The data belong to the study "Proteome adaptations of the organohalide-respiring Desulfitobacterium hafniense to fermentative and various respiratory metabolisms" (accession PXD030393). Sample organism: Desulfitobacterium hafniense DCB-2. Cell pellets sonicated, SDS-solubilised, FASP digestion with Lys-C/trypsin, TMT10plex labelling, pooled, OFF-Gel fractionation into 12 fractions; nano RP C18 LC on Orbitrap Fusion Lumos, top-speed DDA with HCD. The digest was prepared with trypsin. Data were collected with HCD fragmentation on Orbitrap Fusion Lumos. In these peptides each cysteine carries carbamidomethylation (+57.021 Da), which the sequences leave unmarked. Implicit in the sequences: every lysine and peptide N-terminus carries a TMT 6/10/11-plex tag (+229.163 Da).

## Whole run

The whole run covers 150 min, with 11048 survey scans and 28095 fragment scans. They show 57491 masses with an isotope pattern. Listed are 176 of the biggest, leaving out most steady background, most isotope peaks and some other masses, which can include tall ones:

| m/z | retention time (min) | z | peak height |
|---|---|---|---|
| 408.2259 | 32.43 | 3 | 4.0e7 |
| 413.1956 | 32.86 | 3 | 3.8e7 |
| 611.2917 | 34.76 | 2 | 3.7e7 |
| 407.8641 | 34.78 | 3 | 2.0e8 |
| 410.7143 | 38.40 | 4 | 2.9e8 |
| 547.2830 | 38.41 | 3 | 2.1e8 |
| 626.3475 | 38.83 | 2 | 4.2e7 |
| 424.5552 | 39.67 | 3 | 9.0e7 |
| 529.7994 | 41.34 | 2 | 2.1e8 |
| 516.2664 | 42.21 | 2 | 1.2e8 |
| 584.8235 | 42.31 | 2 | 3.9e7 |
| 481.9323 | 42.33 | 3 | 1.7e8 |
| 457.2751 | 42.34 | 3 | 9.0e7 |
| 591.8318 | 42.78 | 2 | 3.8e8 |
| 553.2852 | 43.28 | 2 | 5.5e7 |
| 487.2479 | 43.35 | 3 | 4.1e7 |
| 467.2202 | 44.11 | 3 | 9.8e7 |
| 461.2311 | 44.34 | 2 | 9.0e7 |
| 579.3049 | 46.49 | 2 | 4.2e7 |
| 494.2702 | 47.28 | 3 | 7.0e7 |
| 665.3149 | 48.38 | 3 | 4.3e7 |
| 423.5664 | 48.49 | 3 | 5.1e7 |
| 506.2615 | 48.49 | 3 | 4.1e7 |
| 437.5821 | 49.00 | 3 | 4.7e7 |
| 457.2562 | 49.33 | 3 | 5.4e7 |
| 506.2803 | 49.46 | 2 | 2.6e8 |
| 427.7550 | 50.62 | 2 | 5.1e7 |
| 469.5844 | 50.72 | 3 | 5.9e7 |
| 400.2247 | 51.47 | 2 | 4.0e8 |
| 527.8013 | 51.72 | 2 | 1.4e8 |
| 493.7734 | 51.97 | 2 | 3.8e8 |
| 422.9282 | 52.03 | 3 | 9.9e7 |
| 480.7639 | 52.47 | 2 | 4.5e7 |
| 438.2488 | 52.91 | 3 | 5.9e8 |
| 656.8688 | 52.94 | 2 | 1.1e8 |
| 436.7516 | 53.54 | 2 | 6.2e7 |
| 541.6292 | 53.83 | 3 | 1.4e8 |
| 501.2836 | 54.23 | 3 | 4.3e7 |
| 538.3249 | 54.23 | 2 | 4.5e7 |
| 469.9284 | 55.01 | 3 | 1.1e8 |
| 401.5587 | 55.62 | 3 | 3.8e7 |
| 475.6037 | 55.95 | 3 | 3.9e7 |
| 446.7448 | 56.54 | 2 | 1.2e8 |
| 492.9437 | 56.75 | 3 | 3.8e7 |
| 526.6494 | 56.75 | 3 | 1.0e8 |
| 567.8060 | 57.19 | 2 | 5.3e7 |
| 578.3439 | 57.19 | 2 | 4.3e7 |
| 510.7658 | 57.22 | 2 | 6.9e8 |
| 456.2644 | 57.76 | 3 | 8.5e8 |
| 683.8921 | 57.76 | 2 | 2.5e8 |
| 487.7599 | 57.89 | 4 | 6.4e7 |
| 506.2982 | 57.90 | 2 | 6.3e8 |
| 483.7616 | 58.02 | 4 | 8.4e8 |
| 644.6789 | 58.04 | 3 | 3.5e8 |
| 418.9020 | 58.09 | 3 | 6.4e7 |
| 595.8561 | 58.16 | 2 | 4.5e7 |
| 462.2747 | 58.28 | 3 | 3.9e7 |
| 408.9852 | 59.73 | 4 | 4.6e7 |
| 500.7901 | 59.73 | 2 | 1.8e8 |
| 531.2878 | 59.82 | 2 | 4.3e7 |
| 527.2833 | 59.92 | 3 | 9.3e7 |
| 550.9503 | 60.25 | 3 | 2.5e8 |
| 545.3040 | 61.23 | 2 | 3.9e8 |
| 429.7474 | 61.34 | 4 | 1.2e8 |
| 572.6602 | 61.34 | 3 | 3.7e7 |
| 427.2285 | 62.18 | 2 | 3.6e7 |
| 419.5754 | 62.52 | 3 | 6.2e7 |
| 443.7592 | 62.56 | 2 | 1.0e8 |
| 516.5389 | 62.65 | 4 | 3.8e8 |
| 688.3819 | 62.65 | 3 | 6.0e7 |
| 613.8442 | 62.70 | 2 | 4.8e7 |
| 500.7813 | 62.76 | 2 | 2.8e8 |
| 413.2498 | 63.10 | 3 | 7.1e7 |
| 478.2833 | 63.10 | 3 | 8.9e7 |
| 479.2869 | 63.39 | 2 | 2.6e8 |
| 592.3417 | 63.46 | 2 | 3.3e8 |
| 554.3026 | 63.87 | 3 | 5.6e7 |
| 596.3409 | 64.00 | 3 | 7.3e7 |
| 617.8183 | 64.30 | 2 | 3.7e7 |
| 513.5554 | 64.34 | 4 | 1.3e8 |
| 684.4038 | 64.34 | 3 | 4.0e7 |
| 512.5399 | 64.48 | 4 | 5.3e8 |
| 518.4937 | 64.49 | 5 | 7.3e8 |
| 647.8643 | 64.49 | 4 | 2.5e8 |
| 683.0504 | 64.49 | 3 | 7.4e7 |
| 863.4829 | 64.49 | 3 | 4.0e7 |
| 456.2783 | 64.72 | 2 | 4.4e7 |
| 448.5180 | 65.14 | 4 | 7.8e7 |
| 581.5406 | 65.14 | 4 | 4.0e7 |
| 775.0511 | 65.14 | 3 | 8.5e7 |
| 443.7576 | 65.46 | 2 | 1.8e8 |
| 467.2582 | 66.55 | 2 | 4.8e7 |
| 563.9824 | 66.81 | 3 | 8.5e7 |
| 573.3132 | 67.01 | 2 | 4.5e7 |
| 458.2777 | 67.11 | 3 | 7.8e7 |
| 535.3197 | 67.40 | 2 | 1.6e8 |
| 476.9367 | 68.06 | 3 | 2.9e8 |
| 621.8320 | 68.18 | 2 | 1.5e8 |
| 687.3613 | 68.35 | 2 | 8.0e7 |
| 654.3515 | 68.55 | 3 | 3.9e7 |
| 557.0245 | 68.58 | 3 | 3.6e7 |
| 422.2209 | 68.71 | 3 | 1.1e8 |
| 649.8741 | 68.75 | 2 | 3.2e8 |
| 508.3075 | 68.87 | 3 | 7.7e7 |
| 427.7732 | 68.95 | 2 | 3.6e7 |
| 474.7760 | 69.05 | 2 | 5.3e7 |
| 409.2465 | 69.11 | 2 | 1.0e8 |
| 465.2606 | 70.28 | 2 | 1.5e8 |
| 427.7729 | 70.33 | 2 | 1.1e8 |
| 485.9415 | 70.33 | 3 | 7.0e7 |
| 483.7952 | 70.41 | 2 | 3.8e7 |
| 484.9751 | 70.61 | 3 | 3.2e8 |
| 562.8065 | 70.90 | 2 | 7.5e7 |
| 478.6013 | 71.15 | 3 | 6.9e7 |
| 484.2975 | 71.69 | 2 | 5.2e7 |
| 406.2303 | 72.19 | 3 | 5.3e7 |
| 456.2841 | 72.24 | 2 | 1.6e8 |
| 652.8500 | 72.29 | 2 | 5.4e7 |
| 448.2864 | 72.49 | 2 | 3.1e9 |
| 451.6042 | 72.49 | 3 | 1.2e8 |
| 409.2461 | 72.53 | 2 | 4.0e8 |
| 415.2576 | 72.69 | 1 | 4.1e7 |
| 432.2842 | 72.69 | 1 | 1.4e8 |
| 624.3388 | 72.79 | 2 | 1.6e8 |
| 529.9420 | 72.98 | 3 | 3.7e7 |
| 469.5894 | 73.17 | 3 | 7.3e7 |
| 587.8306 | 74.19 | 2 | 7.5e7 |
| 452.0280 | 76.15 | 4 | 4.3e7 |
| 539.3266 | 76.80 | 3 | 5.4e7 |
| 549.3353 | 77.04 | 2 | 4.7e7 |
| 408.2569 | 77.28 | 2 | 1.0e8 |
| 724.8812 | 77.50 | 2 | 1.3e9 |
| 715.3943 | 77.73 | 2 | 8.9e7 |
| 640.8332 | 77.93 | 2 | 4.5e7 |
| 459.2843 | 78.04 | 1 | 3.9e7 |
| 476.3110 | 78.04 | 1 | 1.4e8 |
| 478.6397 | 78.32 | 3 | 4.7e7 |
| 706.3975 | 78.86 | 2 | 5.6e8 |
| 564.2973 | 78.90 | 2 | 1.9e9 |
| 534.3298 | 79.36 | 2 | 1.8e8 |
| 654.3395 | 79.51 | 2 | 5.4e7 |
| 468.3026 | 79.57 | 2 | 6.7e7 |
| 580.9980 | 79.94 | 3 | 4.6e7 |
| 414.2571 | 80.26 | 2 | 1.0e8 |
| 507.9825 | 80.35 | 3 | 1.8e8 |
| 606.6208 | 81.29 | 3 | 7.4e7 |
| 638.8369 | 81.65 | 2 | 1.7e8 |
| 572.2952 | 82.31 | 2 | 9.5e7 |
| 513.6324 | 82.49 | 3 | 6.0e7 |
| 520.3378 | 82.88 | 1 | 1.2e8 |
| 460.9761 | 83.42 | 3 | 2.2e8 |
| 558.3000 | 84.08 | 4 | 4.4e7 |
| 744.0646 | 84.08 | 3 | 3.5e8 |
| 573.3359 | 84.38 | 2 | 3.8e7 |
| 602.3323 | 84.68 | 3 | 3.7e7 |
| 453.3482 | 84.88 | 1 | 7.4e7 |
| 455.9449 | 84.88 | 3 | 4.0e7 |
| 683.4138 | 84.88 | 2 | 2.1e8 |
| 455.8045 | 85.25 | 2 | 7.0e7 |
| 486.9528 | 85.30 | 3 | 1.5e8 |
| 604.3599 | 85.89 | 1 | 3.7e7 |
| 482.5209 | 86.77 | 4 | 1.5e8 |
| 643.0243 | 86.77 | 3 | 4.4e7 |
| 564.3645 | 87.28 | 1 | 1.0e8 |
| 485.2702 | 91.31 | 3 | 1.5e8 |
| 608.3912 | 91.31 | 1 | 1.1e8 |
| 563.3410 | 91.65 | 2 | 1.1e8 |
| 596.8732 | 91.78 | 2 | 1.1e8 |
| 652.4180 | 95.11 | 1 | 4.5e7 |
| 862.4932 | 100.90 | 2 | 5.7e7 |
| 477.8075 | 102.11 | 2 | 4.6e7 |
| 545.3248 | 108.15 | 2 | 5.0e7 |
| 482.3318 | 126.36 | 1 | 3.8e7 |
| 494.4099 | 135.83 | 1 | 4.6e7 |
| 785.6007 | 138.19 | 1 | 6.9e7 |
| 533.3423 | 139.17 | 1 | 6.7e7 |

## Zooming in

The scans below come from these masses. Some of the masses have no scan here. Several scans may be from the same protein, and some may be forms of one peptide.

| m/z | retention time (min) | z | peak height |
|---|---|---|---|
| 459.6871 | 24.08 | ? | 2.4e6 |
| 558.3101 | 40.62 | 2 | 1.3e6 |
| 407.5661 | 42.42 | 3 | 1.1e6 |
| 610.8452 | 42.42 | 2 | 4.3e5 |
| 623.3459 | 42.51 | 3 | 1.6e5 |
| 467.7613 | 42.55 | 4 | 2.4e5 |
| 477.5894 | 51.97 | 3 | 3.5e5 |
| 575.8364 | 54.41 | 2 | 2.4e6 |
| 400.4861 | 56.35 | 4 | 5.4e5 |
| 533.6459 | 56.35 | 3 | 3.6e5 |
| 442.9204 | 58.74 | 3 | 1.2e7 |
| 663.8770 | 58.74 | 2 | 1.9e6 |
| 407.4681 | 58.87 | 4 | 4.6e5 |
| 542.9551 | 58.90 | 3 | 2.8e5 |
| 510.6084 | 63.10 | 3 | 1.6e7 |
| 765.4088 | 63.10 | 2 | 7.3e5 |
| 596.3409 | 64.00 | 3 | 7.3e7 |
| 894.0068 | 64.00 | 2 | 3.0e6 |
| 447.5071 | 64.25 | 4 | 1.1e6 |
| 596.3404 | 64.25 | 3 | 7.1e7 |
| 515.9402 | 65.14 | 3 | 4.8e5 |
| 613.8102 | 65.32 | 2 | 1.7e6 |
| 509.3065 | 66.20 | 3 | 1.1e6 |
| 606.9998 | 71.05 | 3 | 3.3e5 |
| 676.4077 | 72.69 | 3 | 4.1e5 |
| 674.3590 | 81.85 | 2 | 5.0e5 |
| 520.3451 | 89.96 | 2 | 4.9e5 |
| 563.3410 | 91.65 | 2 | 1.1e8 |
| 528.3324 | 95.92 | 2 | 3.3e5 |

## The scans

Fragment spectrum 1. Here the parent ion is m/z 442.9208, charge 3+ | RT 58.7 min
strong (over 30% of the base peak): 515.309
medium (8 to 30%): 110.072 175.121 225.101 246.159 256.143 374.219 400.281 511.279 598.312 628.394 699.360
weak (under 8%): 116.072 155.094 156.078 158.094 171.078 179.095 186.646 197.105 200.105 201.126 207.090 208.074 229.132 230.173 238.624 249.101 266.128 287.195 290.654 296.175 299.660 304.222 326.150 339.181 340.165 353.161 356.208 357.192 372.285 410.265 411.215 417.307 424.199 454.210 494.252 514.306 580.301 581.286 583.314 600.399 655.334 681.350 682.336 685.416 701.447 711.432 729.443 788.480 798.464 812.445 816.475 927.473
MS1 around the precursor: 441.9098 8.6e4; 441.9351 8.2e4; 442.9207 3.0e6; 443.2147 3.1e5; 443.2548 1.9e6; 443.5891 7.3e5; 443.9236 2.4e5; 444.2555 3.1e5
Identified fragments:
175.121 → y1 +R
246.159 → y2 +A
374.219 → y3 +Q
511.279 → y4 +H
256.143 → y4++
598.312 → y5 +S
299.660 → y5++
699.360 → y6 +T
812.445 → y7 +L
927.473 → y8 +D
287.195 → b1 +G
400.281 → b2 +I
515.309 → b3 +D
628.394 → b4 +L
729.443 → b5 +T
816.475 → b6 +S
158.094 → y1-NH3
229.132 → y2-NH3
356.208 → y3-H2O
357.192 → y3-NH3
494.252 → y4-NH3
580.301 → y5-H2O
581.286 → y5-NH3
290.654 → y5-H2O++
681.350 → y6-H2O
682.336 → y6-NH3
711.432 → b5-H2O
798.464 → b6-H2O
372.285 → a2
600.399 → a4
701.447 → a5
788.480 → a6
197.105 → SH-CO internal
200.105 → QA internal
207.090 → SH-H2O internal
225.101 → SH internal
266.128 → HQ internal
326.150 → TSH internal
353.161 → SHQ internal
424.199 → SHQA internal
454.210 → TSHQ internal
110.072 → Imm-H
230.173 → intact tag
Peptide: GIDLTSHQAR 99%

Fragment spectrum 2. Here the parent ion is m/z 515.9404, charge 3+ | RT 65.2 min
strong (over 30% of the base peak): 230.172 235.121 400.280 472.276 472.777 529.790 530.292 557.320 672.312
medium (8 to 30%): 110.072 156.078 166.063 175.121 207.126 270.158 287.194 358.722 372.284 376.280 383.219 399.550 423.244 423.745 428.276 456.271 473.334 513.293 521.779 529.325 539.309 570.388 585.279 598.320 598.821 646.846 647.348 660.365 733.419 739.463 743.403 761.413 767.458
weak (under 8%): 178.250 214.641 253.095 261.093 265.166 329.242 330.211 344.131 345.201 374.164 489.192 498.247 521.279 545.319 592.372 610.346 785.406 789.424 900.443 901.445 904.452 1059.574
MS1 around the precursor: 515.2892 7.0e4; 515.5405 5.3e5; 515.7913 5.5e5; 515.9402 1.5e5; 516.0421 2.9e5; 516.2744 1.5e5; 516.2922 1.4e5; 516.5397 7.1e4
Identified fragments:
175.121 → y1 +R
383.219 → y3 +AH
498.247 → y4 +D
585.279 → y5 +S
672.312 → y6 +S
287.194 → b1 +G
400.280 → b2 +I
660.365 → b4 +PM(diox)
761.413 → b5 +T
743.403 → b5-H2O
372.284 → a2
733.419 → a5
110.072 → Imm-H
230.172 → intact tag
Peptide: GIPM(diox)TLSSDAHR 45%

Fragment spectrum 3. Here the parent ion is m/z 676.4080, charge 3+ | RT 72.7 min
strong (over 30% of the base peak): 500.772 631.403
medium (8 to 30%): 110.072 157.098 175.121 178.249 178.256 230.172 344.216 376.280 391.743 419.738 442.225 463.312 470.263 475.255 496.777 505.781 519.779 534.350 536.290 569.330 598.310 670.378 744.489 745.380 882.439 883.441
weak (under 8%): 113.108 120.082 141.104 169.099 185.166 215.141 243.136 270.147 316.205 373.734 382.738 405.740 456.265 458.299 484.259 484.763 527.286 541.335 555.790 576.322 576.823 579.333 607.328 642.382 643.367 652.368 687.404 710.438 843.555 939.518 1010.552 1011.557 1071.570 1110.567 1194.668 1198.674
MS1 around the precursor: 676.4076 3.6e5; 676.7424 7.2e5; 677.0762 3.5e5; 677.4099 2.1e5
Identified fragments: no assignments
Peptide: none found

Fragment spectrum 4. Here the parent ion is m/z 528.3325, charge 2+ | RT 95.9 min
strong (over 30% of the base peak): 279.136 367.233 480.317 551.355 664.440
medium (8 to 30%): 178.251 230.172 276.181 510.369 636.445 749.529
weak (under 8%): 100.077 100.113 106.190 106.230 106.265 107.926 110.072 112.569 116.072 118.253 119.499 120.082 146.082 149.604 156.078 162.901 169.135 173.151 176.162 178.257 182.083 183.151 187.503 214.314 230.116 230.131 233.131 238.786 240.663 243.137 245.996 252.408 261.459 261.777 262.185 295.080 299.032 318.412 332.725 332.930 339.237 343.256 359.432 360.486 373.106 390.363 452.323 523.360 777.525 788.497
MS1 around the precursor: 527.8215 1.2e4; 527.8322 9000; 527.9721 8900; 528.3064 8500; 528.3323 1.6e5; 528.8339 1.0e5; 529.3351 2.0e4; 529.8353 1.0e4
Identified fragments:
182.083 → y1 +Y
279.136 → y2 +P
367.233 → b1 +H
480.317 → b2 +I
551.355 → b3 +A
664.440 → b4 +L
332.725 → b4++
777.525 → b5 +L
339.237 → a1
452.323 → a2
523.360 → a3
636.445 → a4
749.529 → a5
110.072 → Imm-H
230.172 → intact tag
Peptide: HIALLPY 95%

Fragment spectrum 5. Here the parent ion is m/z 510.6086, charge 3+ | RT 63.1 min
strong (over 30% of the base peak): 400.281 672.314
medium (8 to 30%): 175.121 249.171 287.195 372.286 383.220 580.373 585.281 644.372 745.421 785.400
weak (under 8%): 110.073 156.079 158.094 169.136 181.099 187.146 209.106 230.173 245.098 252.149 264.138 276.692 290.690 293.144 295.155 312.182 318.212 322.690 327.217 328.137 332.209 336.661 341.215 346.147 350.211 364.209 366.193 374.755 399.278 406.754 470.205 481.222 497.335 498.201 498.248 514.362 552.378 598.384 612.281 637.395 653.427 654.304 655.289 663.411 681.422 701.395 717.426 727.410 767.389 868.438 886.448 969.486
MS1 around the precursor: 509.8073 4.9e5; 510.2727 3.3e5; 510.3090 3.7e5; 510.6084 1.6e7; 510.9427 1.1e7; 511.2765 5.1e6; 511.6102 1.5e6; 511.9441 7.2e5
Identified fragments:
175.121 → y1 +R
312.182 → y2 +H
383.220 → y3 +A
498.248 → y4 +D
585.281 → y5 +S
293.144 → y5++
672.314 → y6 +S
336.661 → y6++
785.400 → y7 +L
886.448 → y8 +T
287.195 → b1 +G
400.281 → b2 +I
497.335 → b3 +P
644.372 → b4 +M(ox)
745.421 → b5 +T
158.094 → y1-NH3
295.155 → y2-NH3
366.193 → y3-NH3
481.222 → y4-NH3
654.304 → y6-H2O
655.289 → y6-NH3
767.389 → y7-H2O
868.438 → y8-H2O
969.486 → y9-CH4SO
580.373 → b4-CH4SO
681.422 → b5-CH4SO
727.410 → b5-H2O
372.286 → a2
717.426 → a5
209.106 → AH internal
245.098 → PM(ox) internal
328.137 → PM(ox)T-H2O internal
346.147 → PM(ox)T internal
110.073 → Imm-H
230.173 → intact tag
Peptide: GIPM(ox)TLSSDAHR 99%

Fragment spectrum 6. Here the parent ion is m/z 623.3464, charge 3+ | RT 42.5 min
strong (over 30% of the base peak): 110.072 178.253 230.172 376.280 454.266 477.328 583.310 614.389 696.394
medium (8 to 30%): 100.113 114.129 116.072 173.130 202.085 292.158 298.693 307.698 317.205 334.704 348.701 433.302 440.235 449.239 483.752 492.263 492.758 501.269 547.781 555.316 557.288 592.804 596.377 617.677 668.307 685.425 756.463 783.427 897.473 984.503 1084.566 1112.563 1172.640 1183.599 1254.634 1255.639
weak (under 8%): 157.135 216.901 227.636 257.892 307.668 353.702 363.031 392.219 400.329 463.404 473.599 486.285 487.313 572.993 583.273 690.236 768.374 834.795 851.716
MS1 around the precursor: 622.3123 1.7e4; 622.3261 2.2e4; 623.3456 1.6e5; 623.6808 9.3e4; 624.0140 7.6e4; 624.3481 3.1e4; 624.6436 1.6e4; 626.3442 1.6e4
Identified fragments:
376.280 → y1 +K
477.328 → y2 +T
614.389 → y3 +H
307.698 → y3++
685.425 → y4 +A
756.463 → y5 +A
486.285 → y7++ +SQ
1172.640 → y9 +SN
317.205 → b1 +S
454.266 → b2 +H
227.636 → b2++
583.310 → b3 +E
292.158 → b3++
696.394 → b4 +I
348.701 → b4++
783.427 → b5 +S
392.219 → b5++
897.473 → b6 +N
449.239 → b6++
984.503 → b7 +S
492.758 → b7++
1112.563 → b8 +Q
1183.599 → b9 +A
1254.634 → b10 +A
596.377 → y3-H2O
298.693 → y3-H2O++
334.704 → y4-NH3++
440.235 → b6-H2O++
483.752 → b7-H2O++
547.781 → b8-H2O++
555.316 → a3
1084.566 → a8
202.085 → SN internal
110.072 → Imm-H
230.172 → intact tag
1255.639 → b10 isotope
Peptide: SHEISNSQAAHTK 99%

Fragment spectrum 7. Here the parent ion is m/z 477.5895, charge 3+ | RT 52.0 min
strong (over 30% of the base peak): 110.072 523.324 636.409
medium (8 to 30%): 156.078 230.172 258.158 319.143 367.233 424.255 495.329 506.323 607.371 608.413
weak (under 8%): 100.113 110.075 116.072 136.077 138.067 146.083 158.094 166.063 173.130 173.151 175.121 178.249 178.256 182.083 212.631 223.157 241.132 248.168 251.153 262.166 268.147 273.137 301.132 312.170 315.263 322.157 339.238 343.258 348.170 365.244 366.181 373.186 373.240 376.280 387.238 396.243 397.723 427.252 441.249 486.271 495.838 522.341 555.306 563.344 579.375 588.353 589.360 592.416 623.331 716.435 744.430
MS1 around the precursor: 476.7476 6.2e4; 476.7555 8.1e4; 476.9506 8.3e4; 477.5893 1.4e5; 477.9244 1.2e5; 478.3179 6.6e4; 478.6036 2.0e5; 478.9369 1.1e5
Identified fragments:
175.121 → y1 +R
322.157 → y2 +M(ox)
343.258 → b1 +L
506.323 → b2 +Y
607.371 → b3 +T
744.430 → b4 +H
441.249 → b5++ +H
555.306 → b7++ +LD
158.094 → y1-NH3
258.158 → y2-CH4SO
373.186 → y3-CH4SO
486.271 → y4-CH4SO
623.331 → y5-CH4SO
589.360 → b3-H2O
315.263 → a1
579.375 → a3
716.435 → a4
366.181 → HLD internal
110.072 → Imm-H
136.077 → Imm-Y
230.172 → intact tag
Peptide: LYTHHLDM(ox)R 99%

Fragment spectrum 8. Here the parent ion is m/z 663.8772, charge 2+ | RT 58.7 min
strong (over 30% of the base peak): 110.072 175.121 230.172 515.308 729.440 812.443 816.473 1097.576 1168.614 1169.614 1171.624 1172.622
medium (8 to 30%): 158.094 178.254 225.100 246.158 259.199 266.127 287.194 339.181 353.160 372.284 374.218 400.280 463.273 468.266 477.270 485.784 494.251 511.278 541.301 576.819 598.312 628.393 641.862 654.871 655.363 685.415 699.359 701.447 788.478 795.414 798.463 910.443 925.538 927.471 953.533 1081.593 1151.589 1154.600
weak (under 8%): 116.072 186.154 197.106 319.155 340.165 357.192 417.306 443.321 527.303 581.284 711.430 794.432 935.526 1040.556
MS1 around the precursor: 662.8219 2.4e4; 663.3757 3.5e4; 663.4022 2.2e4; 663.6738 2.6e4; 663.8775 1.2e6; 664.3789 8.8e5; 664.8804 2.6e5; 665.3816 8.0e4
The same neutral mass as scan 1, in a different charge state and at about the same time. Shared peaks include that scan's y1, y2, y3, y4, y5, y6, y7 and y8.
Identified fragments:
175.121 → y1 +R
246.158 → y2 +A
374.218 → y3 +Q
511.278 → y4 +H
598.312 → y5 +S
699.359 → y6 +T
812.443 → y7 +L
927.471 → y8 +D
1040.556 → y9 +I
287.194 → b1 +G
400.280 → b2 +I
515.308 → b3 +D
628.393 → b4 +L
729.440 → b5 +T
816.473 → b6 +S
953.533 → b7 +H
477.270 → b7++
1081.593 → b8 +Q
541.301 → b8++
576.819 → b9++ +A
158.094 → y1-NH3
357.192 → y3-NH3
494.251 → y4-NH3
581.284 → y5-NH3
794.432 → y7-H2O
795.414 → y7-NH3
910.443 → y8-NH3
711.430 → b5-H2O
798.463 → b6-H2O
935.526 → b7-H2O
468.266 → b7-H2O++
259.199 → a1
372.284 → a2
701.447 → a5
788.478 → a6
925.538 → a7
654.871 → precursor-H2O++
655.363 → precursor-NH3++
197.106 → SH-CO internal
225.100 → SH internal
266.127 → HQ internal
353.160 → SHQ internal
110.072 → Imm-H
230.172 → intact tag
Peptide: GIDLTSHQAR 99%

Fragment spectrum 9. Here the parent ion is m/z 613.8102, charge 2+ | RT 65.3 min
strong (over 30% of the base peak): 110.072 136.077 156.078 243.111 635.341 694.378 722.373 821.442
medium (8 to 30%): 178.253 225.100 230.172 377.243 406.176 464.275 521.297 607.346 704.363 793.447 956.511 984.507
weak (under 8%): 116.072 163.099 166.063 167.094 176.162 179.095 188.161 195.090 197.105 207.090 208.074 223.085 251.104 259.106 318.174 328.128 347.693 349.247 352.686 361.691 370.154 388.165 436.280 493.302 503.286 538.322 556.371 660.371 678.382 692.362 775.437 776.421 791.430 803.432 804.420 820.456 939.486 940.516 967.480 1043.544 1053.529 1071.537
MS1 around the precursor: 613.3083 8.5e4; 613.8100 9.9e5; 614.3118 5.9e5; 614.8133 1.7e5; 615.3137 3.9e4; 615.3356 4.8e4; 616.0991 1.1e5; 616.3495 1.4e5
Identified fragments:
156.078 → y1 +H
243.111 → y2 +S
406.176 → y3 +Y
377.243 → b1 +F
464.275 → b2 +S
521.297 → b3 +G
635.341 → b4 +N
722.373 → b5 +S
821.442 → b6 +V
984.507 → b7 +Y
1071.537 → b8 +S
225.100 → y2-H2O
388.165 → y3-H2O
503.286 → b3-H2O
704.363 → b5-H2O
803.432 → b6-H2O
804.420 → b6-NH3
967.480 → b7-NH3
1053.529 → b8-H2O
349.247 → a1
436.280 → a2
493.302 → a3
607.346 → a4
694.378 → a5
793.447 → a6
956.511 → a7
1043.544 → a8
251.104 → YS internal
259.106 → SGN internal
110.072 → Imm-H
136.077 → Imm-Y
230.172 → intact tag
Peptide: FSGNSVYSH 99%

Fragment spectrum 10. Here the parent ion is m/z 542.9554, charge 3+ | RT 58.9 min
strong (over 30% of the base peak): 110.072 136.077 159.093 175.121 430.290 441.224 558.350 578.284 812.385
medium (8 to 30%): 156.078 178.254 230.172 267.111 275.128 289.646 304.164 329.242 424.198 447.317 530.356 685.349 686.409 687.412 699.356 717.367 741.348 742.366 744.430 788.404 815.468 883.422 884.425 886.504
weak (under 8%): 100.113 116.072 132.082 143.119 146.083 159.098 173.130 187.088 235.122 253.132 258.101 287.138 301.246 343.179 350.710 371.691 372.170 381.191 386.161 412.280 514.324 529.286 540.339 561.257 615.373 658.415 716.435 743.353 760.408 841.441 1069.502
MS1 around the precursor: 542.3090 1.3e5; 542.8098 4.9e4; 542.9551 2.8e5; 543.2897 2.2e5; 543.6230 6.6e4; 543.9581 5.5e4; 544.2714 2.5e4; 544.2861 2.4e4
Identified fragments:
175.121 → y1 +R
304.164 → y2 +E
441.224 → y3 +H
578.284 → y4 +H
289.646 → y4++
741.348 → y5 +Y
812.385 → y6 +A
883.422 → y7 +A
1069.502 → y8 +W
329.242 → b1 +V
430.290 → b2 +T
558.350 → b3 +Q
744.430 → b4 +W
815.468 → b5 +A
886.504 → b6 +A
287.138 → y2-NH3
424.198 → y3-NH3
561.257 → y4-NH3
412.280 → b2-H2O
540.339 → b3-H2O
301.246 → a1
530.356 → a3
716.435 → a4
267.111 → HE internal
275.128 → HH internal
372.170 → AYH internal
110.072 → Imm-H
136.077 → Imm-Y
159.093 → Imm-W
230.172 → intact tag
Peptide: VTQWAAYHHER 99%

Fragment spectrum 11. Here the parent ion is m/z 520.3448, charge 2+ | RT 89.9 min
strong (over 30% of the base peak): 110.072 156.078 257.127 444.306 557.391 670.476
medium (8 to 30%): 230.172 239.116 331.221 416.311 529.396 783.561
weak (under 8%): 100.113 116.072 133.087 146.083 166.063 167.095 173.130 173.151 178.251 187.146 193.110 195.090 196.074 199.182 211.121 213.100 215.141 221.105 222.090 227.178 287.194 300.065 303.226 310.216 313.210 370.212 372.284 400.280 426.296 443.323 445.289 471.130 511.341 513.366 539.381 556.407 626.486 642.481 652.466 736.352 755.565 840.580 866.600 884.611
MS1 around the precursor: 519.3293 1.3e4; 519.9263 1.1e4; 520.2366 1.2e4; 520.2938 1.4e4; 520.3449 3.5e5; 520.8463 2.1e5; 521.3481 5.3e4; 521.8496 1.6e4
Identified fragments:
156.078 → y1 +H
257.127 → y2 +T
370.212 → y3 +I
331.221 → b1 +T
444.306 → b2 +I
557.391 → b3 +I
670.476 → b4 +L
783.561 → b5 +I
884.611 → b6 +T
239.116 → y2-H2O
426.296 → b2-H2O
539.381 → b3-H2O
652.466 → b4-H2O
866.600 → b6-H2O
303.226 → a1
416.311 → a2
529.396 → a3
642.481 → a4
755.565 → a5
511.341 → precursor-H2O++
187.146 → IT-CO internal
199.182 → II-CO internal
215.141 → IT internal
227.178 → II internal
110.072 → Imm-H
230.172 → intact tag
Peptide: TIILITH 30%; else TILIITH 30%; else TIIIITH 30%

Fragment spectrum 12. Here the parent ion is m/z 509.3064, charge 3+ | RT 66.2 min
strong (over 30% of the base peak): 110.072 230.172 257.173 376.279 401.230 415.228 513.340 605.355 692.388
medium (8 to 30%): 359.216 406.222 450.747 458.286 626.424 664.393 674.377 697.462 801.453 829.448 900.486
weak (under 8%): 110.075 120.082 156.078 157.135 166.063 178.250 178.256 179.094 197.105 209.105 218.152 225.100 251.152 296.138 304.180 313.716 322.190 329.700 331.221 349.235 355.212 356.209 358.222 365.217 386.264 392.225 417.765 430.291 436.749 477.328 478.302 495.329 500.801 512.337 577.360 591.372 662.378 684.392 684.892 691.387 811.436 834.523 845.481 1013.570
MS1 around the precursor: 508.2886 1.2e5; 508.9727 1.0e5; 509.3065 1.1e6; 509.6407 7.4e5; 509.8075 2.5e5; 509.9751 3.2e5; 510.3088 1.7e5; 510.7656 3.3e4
Identified fragments:
376.279 → y1 +K
513.340 → y2 +H
257.173 → y2++
626.424 → y3 +I
313.716 → y3++
697.462 → y4 +A
349.235 → y4++
834.523 → y5 +H
417.765 → y5++
359.216 → b1 +E
458.286 → b2 +V
605.355 → b3 +F
692.388 → b4 +S
829.448 → b5 +H
415.228 → b5++
900.486 → b6 +A
450.747 → b6++
1013.570 → b7 +I
495.329 → y2-H2O
674.377 → b4-H2O
811.436 → b5-H2O
406.222 → b5-H2O++
331.221 → a1
430.291 → a2
577.360 → a3
664.393 → a4
801.453 → a5
197.105 → SH-CO internal
209.105 → HA internal
225.100 → SH internal
251.152 → IH internal
296.138 → SHA internal
322.190 → HAI internal
110.072 → Imm-H
120.082 → Imm-F
230.172 → intact tag
Peptide: EVFSHAIHK 99%

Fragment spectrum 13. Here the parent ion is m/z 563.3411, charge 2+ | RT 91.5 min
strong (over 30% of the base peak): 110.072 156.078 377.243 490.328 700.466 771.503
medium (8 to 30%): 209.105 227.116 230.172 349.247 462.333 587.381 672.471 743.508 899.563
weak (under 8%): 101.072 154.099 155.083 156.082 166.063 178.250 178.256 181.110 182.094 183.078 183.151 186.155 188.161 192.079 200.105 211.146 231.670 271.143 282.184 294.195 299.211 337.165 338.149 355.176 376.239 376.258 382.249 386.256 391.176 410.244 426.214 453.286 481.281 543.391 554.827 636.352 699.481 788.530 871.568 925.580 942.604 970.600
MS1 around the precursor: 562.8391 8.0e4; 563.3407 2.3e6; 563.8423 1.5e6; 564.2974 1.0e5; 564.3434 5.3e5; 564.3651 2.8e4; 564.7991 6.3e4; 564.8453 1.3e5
Identified fragments:
156.078 → y1 +H
227.116 → y2 +A
355.176 → y3 +Q
426.214 → y4 +A
636.352 → y6 +PL
377.243 → b1 +F
490.328 → b2 +I
587.381 → b3 +P
700.466 → b4 +L
771.503 → b5 +A
899.563 → b6 +Q
970.600 → b7 +A
209.105 → y2-H2O
337.165 → y3-H2O
338.149 → y3-NH3
349.247 → a1
462.333 → a2
672.471 → a4
743.508 → a5
871.568 → a6
942.604 → a7
554.827 → precursor-NH3++
183.151 → IP-CO internal
200.105 → AQ internal
211.146 → IP internal
271.143 → AQA internal
282.184 → PLA internal
410.244 → PLAQ internal
481.281 → PLAQA internal
101.072 → Imm-Q
110.072 → Imm-H
230.172 → intact tag
Peptide: FIPLAQAH 99%

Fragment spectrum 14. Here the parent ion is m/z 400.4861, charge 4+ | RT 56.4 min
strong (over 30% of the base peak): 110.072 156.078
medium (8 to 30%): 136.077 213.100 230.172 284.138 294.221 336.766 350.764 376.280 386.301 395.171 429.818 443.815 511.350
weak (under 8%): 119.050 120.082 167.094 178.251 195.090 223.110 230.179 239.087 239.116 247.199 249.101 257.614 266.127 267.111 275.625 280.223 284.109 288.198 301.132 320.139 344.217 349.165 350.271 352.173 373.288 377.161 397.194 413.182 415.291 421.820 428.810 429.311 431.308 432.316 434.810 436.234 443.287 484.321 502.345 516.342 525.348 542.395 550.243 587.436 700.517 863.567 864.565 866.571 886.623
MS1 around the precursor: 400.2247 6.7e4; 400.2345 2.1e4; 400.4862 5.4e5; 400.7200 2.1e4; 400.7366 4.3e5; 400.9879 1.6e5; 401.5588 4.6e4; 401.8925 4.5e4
Identified fragments:
156.078 → y1 +H
213.100 → y2 +G
284.138 → y3 +A
413.182 → y4 +E
550.243 → y5 +H
275.625 → y5++
587.436 → b1 +K
294.221 → b1++
700.517 → b2 +L
350.764 → b2++
886.623 → b4 +VS
443.815 → b4++
525.348 → b5++ +Y
195.090 → y2-H2O
266.127 → y3-H2O
395.171 → y4-H2O
434.810 → b4-H2O++
516.342 → b5-H2O++
239.116 → HE-CO internal
249.101 → HE-H2O internal
267.111 → HE internal
301.132 → YH internal
110.072 → Imm-H
136.077 → Imm-Y
230.172 → intact tag
Peptide: KLVSYHEAGH 99%

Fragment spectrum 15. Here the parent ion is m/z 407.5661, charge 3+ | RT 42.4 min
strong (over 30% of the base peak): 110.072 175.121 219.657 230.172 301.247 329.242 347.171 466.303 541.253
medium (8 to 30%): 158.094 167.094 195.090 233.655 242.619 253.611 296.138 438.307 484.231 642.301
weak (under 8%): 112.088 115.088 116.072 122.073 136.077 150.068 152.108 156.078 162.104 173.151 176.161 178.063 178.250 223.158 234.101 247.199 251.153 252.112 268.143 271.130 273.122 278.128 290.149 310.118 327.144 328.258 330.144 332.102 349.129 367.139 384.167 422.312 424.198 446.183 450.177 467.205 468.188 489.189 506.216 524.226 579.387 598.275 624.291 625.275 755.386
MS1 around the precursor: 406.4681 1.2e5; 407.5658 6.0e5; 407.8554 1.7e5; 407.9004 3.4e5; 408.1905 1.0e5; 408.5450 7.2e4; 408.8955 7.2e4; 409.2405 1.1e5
Identified fragments:
175.121 → y1 +R
290.149 → y2 +D
347.171 → y3 +G
484.231 → y4 +H
242.619 → y4++
541.253 → y5 +G
271.130 → y5++
642.301 → y6 +T
755.386 → y7 +L
329.242 → b1 +V
466.303 → b2 +H
233.655 → b2++
579.387 → b3 +L
158.094 → y1-NH3
273.122 → y2-NH3
330.144 → y3-NH3
467.205 → y4-NH3
524.226 → y5-NH3
624.291 → y6-H2O
625.275 → y6-NH3
301.247 → a1
438.307 → a2
167.094 → GH-CO internal
195.090 → GH internal
223.158 → HL-CO internal
251.153 → HL internal
252.112 → GHG internal
278.128 → TGH-H2O internal
296.138 → TGH internal
310.118 → HGD internal
367.139 → GHGD internal
110.072 → Imm-H
112.088 → Imm-R-NH3
230.172 → intact tag
Peptide: VHLTGHGDR 99%

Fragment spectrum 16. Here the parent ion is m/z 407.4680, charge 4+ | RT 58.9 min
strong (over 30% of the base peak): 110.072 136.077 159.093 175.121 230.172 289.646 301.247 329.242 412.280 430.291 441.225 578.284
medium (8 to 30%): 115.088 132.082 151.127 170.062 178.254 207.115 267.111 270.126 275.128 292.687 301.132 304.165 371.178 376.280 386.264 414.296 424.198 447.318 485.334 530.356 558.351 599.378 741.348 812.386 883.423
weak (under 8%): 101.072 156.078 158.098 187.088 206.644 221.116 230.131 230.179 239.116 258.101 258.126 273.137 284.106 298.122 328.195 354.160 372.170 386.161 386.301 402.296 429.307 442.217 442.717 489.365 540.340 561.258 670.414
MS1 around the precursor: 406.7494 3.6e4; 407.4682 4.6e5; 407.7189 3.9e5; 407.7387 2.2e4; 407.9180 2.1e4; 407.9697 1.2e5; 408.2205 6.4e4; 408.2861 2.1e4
Same neutral mass as scan 10, at another charge and at about the same time. Recurring here: that scan's y1, y2, y3, y4, y4++, y5, y6 and y7.
Identified fragments:
175.121 → y1 +R
304.165 → y2 +E
441.225 → y3 +H
221.116 → y3++
578.284 → y4 +H
289.646 → y4++
741.348 → y5 +Y
371.178 → y5++
812.386 → y6 +A
883.423 → y7 +A
442.217 → y7++
329.242 → b1 +V
430.291 → b2 +T
558.351 → b3 +Q
424.198 → y3-NH3
561.258 → y4-NH3
412.280 → b2-H2O
540.340 → b3-H2O
301.247 → a1
402.296 → a2
530.356 → a3
230.131 → WA-CO internal
239.116 → HE-CO internal
258.126 → WA internal
267.111 → HE internal
273.137 → YH-CO internal
275.128 → HH internal
301.132 → YH internal
372.170 → AYH internal
101.072 → Imm-Q
110.072 → Imm-H
136.077 → Imm-Y
159.093 → Imm-W
230.172 → intact tag
442.717 → y7++ isotope
Peptide: VTQWAAYHHER 99%

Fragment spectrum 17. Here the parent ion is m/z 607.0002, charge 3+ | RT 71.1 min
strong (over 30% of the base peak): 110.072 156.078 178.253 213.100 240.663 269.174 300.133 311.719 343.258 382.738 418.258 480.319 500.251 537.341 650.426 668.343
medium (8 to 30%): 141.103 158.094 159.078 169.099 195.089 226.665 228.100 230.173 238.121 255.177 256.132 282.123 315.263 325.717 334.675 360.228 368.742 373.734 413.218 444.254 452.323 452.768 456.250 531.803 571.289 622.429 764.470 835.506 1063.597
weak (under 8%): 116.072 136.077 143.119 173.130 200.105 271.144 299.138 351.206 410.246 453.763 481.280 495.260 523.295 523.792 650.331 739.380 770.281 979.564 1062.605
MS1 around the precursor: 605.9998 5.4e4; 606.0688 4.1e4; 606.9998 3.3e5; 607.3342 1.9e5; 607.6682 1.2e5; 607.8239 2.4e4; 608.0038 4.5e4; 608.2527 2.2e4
Identified fragments:
156.078 → y1 +H
213.100 → y2 +G
300.133 → y3 +S
413.218 → y4 +L
500.251 → y5 +S
571.289 → y6 +A
668.343 → y7 +P
334.675 → y7++
739.380 → y8 +A
343.258 → b1 +L
480.319 → b2 +H
240.663 → b2++
537.341 → b3 +G
269.174 → b3++
650.426 → b4 +L
325.717 → b4++
764.470 → b5 +N
382.738 → b5++
835.506 → b6 +A
418.258 → b6++
979.564 → b8 +SG
195.089 → y2-H2O
282.123 → y3-H2O
650.331 → y7-H2O
373.734 → b5-H2O++
452.768 → b7-H2O++
481.280 → b8-H2O++
1062.605 → b9-H2O
531.803 → b9-H2O++
315.263 → a1
452.323 → a2
622.429 → a4
141.103 → AP-CO internal
159.078 → AS internal
169.099 → AP internal
238.121 → PAS-H2O internal
256.132 → PAS internal
456.250 → PASLS internal
110.072 → Imm-H
230.173 → intact tag
Peptide: LHGLNASGTAPASLSGH 99%

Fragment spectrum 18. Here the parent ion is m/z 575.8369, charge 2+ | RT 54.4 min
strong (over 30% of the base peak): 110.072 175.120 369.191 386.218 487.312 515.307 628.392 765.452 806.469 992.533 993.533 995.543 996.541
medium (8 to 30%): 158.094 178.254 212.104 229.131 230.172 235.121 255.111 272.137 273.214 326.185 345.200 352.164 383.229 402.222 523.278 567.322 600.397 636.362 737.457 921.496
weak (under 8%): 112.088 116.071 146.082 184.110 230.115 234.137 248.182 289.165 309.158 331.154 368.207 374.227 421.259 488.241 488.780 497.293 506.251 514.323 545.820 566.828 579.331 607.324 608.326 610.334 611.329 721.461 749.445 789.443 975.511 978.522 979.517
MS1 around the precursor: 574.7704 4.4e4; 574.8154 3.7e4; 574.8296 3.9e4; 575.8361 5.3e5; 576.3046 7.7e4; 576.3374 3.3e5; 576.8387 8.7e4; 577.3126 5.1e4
Identified fragments:
175.120 → y1 +R
289.165 → y2 +N
386.218 → y3 +P
523.278 → y4 +H
636.362 → y5 +I
749.445 → y6 +L
806.469 → y7 +G
345.200 → b1 +N(deam)
402.222 → b2 +G
515.307 → b3 +L
628.392 → b4 +I
765.452 → b5 +H
383.229 → b5++
488.780 → b7++ +PN
158.094 → y1-NH3
272.137 → y2-NH3
368.207 → y3-H2O
369.191 → y3-NH3
506.251 → y4-NH3
789.443 → y7-NH3
497.293 → b3-H2O
374.227 → a2
487.312 → a3
600.397 → a4
737.457 → a5
566.828 → precursor-H2O++
567.322 → precursor-NH3++
184.110 → PN-CO internal
212.104 → PN internal
235.121 → HP internal
421.259 → GLIH internal
110.072 → Imm-H
112.088 → Imm-R-NH3
230.172 → intact tag
Peptide: N(deam)GLIHPNR 99%

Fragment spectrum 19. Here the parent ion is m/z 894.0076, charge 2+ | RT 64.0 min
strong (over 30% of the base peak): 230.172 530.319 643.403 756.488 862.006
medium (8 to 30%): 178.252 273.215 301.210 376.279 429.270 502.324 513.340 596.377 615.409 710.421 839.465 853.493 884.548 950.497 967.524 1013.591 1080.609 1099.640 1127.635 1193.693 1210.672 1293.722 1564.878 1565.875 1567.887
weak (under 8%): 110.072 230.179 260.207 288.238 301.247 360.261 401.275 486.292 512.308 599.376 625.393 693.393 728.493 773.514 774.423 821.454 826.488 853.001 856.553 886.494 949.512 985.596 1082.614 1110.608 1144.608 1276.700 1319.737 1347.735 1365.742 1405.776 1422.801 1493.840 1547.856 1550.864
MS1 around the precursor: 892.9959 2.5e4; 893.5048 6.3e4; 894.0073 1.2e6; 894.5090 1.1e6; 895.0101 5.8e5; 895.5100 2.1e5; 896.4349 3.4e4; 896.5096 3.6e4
Identified fragments:
376.279 → y1 +K
513.340 → y2 +H
774.423 → y4 +NM(ox)
1144.608 → y7 +IQE
301.210 → b1 +A
429.270 → b2 +Q
530.319 → b3 +T
643.403 → b4 +I
756.488 → b5 +I
884.548 → b6 +Q
1013.591 → b7 +E
1127.635 → b8 +N
596.377 → y3-CH4SO
710.421 → y4-CH4SO
839.465 → y5-CH4SO
967.524 → y6-CH4SO
1080.609 → y7-CH4SO
1193.693 → y8-CH4SO
1422.801 → y10-CH4SO
512.308 → b3-H2O
625.393 → b4-H2O
1110.608 → b8-NH3
1210.672 → b9-CH4SO
1347.735 → b10-CH4SO
273.215 → a1
401.275 → a2
502.324 → a3
615.409 → a4
728.493 → a5
856.553 → a6
985.596 → a7
1099.640 → a8
862.006 → precursor-CH4SO++
110.072 → Imm-H
230.172 → intact tag
Peptide: AQTIIQENM(ox)HK 99%

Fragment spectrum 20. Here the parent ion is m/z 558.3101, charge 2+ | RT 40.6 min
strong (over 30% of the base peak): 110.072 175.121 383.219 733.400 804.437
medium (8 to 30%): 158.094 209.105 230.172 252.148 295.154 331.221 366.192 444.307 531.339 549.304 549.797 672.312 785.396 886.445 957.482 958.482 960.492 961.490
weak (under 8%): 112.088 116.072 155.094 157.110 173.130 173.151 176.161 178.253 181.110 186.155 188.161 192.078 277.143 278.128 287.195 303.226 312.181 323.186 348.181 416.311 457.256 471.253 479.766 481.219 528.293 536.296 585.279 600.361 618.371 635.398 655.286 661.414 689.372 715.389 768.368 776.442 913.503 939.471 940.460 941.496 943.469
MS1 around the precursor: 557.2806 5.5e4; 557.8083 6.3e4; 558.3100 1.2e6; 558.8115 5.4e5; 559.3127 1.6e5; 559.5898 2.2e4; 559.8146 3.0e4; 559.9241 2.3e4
Against scan 5, this peptide measures about 414.20 Da lighter. Shared peaks include that scan's y1, y2, y3, y5, y6 and y7. Moved by the same mass: scan 5's b5 to 331.221 (b1 here).
Identified fragments:
175.121 → y1 +R
312.181 → y2 +H
383.219 → y3 +A
585.279 → y5 +SD
672.312 → y6 +S
785.396 → y7 +L
331.221 → b1 +T
444.307 → b2 +L
531.339 → b3 +S
618.371 → b4 +S
733.400 → b5 +D
804.437 → b6 +A
941.496 → b7 +H
471.253 → b7++
157.110 → y1-H2O
158.094 → y1-NH3
295.154 → y2-NH3
366.192 → y3-NH3
481.219 → y4-NH3
655.286 → y6-NH3
768.368 → y7-NH3
600.361 → b4-H2O
715.389 → b5-H2O
303.226 → a1
416.311 → a2
776.442 → a6
913.503 → a7
549.304 → precursor-H2O++
549.797 → precursor-NH3++
181.110 → AH-CO internal
209.105 → AH internal
110.072 → Imm-H
112.088 → Imm-R-NH3
230.172 → intact tag
Peptide: TLSSDAHR 99%

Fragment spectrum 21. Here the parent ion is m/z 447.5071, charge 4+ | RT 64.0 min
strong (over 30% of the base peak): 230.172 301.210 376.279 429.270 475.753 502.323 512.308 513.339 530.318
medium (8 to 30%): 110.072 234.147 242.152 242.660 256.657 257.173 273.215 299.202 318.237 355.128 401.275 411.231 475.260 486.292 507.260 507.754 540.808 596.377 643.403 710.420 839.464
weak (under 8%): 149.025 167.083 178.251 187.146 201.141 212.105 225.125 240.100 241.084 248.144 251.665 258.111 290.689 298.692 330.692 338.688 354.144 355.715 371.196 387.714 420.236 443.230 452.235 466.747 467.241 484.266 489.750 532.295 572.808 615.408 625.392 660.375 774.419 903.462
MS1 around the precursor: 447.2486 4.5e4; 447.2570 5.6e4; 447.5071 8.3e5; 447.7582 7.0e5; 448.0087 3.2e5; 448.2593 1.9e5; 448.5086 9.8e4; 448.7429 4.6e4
Same neutral mass as scan 19, at another charge and at about the same time. Recurring here: that scan's b1, b2, b3, b4, y1, y2 and y4.
Identified fragments:
376.279 → y1 +K
513.339 → y2 +H
257.173 → y2++
660.375 → y3 +M(ox)
330.692 → y3++
774.419 → y4 +N
387.714 → y4++
903.462 → y5 +E
452.235 → y5++
572.808 → y7++ +IQ
301.210 → b1 +A
429.270 → b2 +Q
530.318 → b3 +T
643.403 → b4 +I
596.377 → y3-CH4SO
298.692 → y3-CH4SO++
710.420 → y4-CH4SO
355.715 → y4-CH4SO++
839.464 → y5-CH4SO
420.236 → y5-CH4SO++
443.230 → y5-H2O++
507.260 → y6-H2O++
507.754 → y6-NH3++
540.808 → y7-CH4SO++
512.308 → b3-H2O
625.392 → b4-H2O
273.215 → a1
401.275 → a2
502.323 → a3
615.408 → a4
240.100 → QE-H2O internal
242.152 → IQ internal
258.111 → QE internal
371.196 → IQE internal
110.072 → Imm-H
230.172 → intact tag
Peptide: AQTIIQENM(ox)HK 99%

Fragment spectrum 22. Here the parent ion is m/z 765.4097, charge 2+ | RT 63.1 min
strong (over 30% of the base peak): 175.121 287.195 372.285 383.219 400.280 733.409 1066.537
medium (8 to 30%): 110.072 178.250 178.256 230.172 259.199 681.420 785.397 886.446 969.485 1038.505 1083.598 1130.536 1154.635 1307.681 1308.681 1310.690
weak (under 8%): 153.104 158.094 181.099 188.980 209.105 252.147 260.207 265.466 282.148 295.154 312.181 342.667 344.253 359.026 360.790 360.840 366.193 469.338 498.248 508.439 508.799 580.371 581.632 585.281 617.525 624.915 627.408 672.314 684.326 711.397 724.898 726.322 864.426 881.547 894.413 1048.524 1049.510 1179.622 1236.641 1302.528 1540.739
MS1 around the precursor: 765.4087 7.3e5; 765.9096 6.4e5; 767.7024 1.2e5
Same neutral mass as scan 5, in a different charge state and at about the same time. The peaks in common include scan 5's y1, y2, y3, y4, y5, y6, y7 and y8.
Identified fragments:
175.121 → y1 +R
312.181 → y2 +H
383.219 → y3 +A
498.248 → y4 +D
585.281 → y5 +S
672.314 → y6 +S
785.397 → y7 +L
886.446 → y8 +T
1130.536 → y10 +PM(ox)
287.195 → b1 +G
400.280 → b2 +I
158.094 → y1-NH3
295.154 → y2-NH3
366.193 → y3-NH3
969.485 → y9-CH4SO
1066.537 → y10-CH4SO
1179.622 → y11-CH4SO
580.371 → b4-CH4SO
681.420 → b5-CH4SO
1083.598 → b9-CH4SO
1154.635 → b10-CH4SO
259.199 → a1
372.285 → a2
469.338 → a3
733.409 → precursor-CH4SO++
209.105 → AH internal
110.072 → Imm-H
230.172 → intact tag
Peptide: GIPM(ox)TLSSDAHR 99%

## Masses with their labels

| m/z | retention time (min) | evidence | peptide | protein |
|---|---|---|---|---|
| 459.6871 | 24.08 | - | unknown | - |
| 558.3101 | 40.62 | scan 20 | TLSSDAHR | Histidinol-phosphatase (B8FT79) |
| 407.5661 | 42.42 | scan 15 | VHLTGHGDR | Histidinol-phosphatase (B8FT79) |
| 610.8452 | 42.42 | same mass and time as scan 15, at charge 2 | VHLTGHGDR | Histidinol-phosphatase (B8FT79) |
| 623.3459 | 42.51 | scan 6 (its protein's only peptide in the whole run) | SHEISNSQAAHTK | Methyl-accepting chemotaxis sensory transducer (B8FZE9) (rests on one peptide) |
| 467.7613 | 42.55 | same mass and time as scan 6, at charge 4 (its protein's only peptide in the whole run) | SHEISNSQAAHTK | Methyl-accepting chemotaxis sensory transducer (B8FZE9) (rests on one peptide) |
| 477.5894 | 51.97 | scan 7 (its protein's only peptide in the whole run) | LYTHHLDM(ox)R | Winged helix DNA-binding domain-containing protein (B8FT15) (rests on one peptide) |
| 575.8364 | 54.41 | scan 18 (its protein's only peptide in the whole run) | N(deam)GLIHPNR | Transcriptional regulator, MerR family (B8FUH0) (rests on one peptide) |
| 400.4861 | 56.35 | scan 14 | KLVSYHEAGH | ftsH |
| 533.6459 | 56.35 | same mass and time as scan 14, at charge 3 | KLVSYHEAGH | ftsH |
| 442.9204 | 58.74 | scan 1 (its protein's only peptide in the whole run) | GIDLTSHQAR | Protein tyrosine phosphatase (B8FZ72) (rests on one peptide) |
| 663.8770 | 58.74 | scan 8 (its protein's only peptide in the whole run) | GIDLTSHQAR | Protein tyrosine phosphatase (B8FZ72) (rests on one peptide) |
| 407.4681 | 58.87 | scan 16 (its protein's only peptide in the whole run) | VTQWAAYHHER | Metal dependent phosphohydrolase (B8FVJ5) (rests on one peptide) |
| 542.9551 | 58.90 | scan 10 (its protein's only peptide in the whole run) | VTQWAAYHHER | Metal dependent phosphohydrolase (B8FVJ5) (rests on one peptide) |
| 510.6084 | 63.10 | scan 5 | GIPM(ox)TLSSDAHR | Histidinol-phosphatase (B8FT79) |
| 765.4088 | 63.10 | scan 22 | GIPM(ox)TLSSDAHR | Histidinol-phosphatase (B8FT79) |
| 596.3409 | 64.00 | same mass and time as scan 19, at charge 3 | AQTIIQENM(ox)HK | ftsH |
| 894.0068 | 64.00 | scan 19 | AQTIIQENM(ox)HK | ftsH |
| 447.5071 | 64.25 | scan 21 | AQTIIQENM(ox)HK | ftsH |
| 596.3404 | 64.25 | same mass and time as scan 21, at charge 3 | AQTIIQENM(ox)HK | ftsH |
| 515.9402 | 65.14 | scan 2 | GIPM(diox)TLSSDAHR (only a guess) | Histidinol-phosphatase (B8FT79), if the peptide is right |
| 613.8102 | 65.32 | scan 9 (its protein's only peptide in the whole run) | FSGNSVYSH | Putative amidase domain-containing protein (B8FUB8) (rests on one peptide) |
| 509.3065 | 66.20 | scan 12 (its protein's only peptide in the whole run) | EVFSHAIHK | PAS modulated sigma54 specific transcriptional regulator, Fis family (B8FXH0) (rests on one peptide) |
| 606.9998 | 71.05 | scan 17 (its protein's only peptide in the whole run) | LHGLNASGTAPASLSGH | Gamma-glutamyltransferase (B8FS95) (rests on one peptide) |
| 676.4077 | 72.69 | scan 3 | unknown | - |
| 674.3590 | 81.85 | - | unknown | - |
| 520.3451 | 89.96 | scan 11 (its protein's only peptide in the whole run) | TIILITH (I or L uncertain) | ABC transporter related (B8FW71) (rests on one peptide) |
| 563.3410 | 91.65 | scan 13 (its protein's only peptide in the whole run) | FIPLAQAH | Alanine--glyoxylate transaminase (B8G0A9) (rests on one peptide) |
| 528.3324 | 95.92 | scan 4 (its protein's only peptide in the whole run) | HIALLPY | rpsR (rests on one peptide) |

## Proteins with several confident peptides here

- Scans 5, 15, 20 and 22: 3 peptides of Histidinol-phosphatase (Dhaf_4086, B8FT79). These scans cover residues 6-14 and 205-216 of its 252 residues. Scan 2 may belong here too.
- Scans 14, 19 and 21: 2 peptides of ATP-dependent zinc metalloprotease FtsH (ftsH, B8FZD0). These scans cover residues 414-423 and 563-573 of its 657 residues.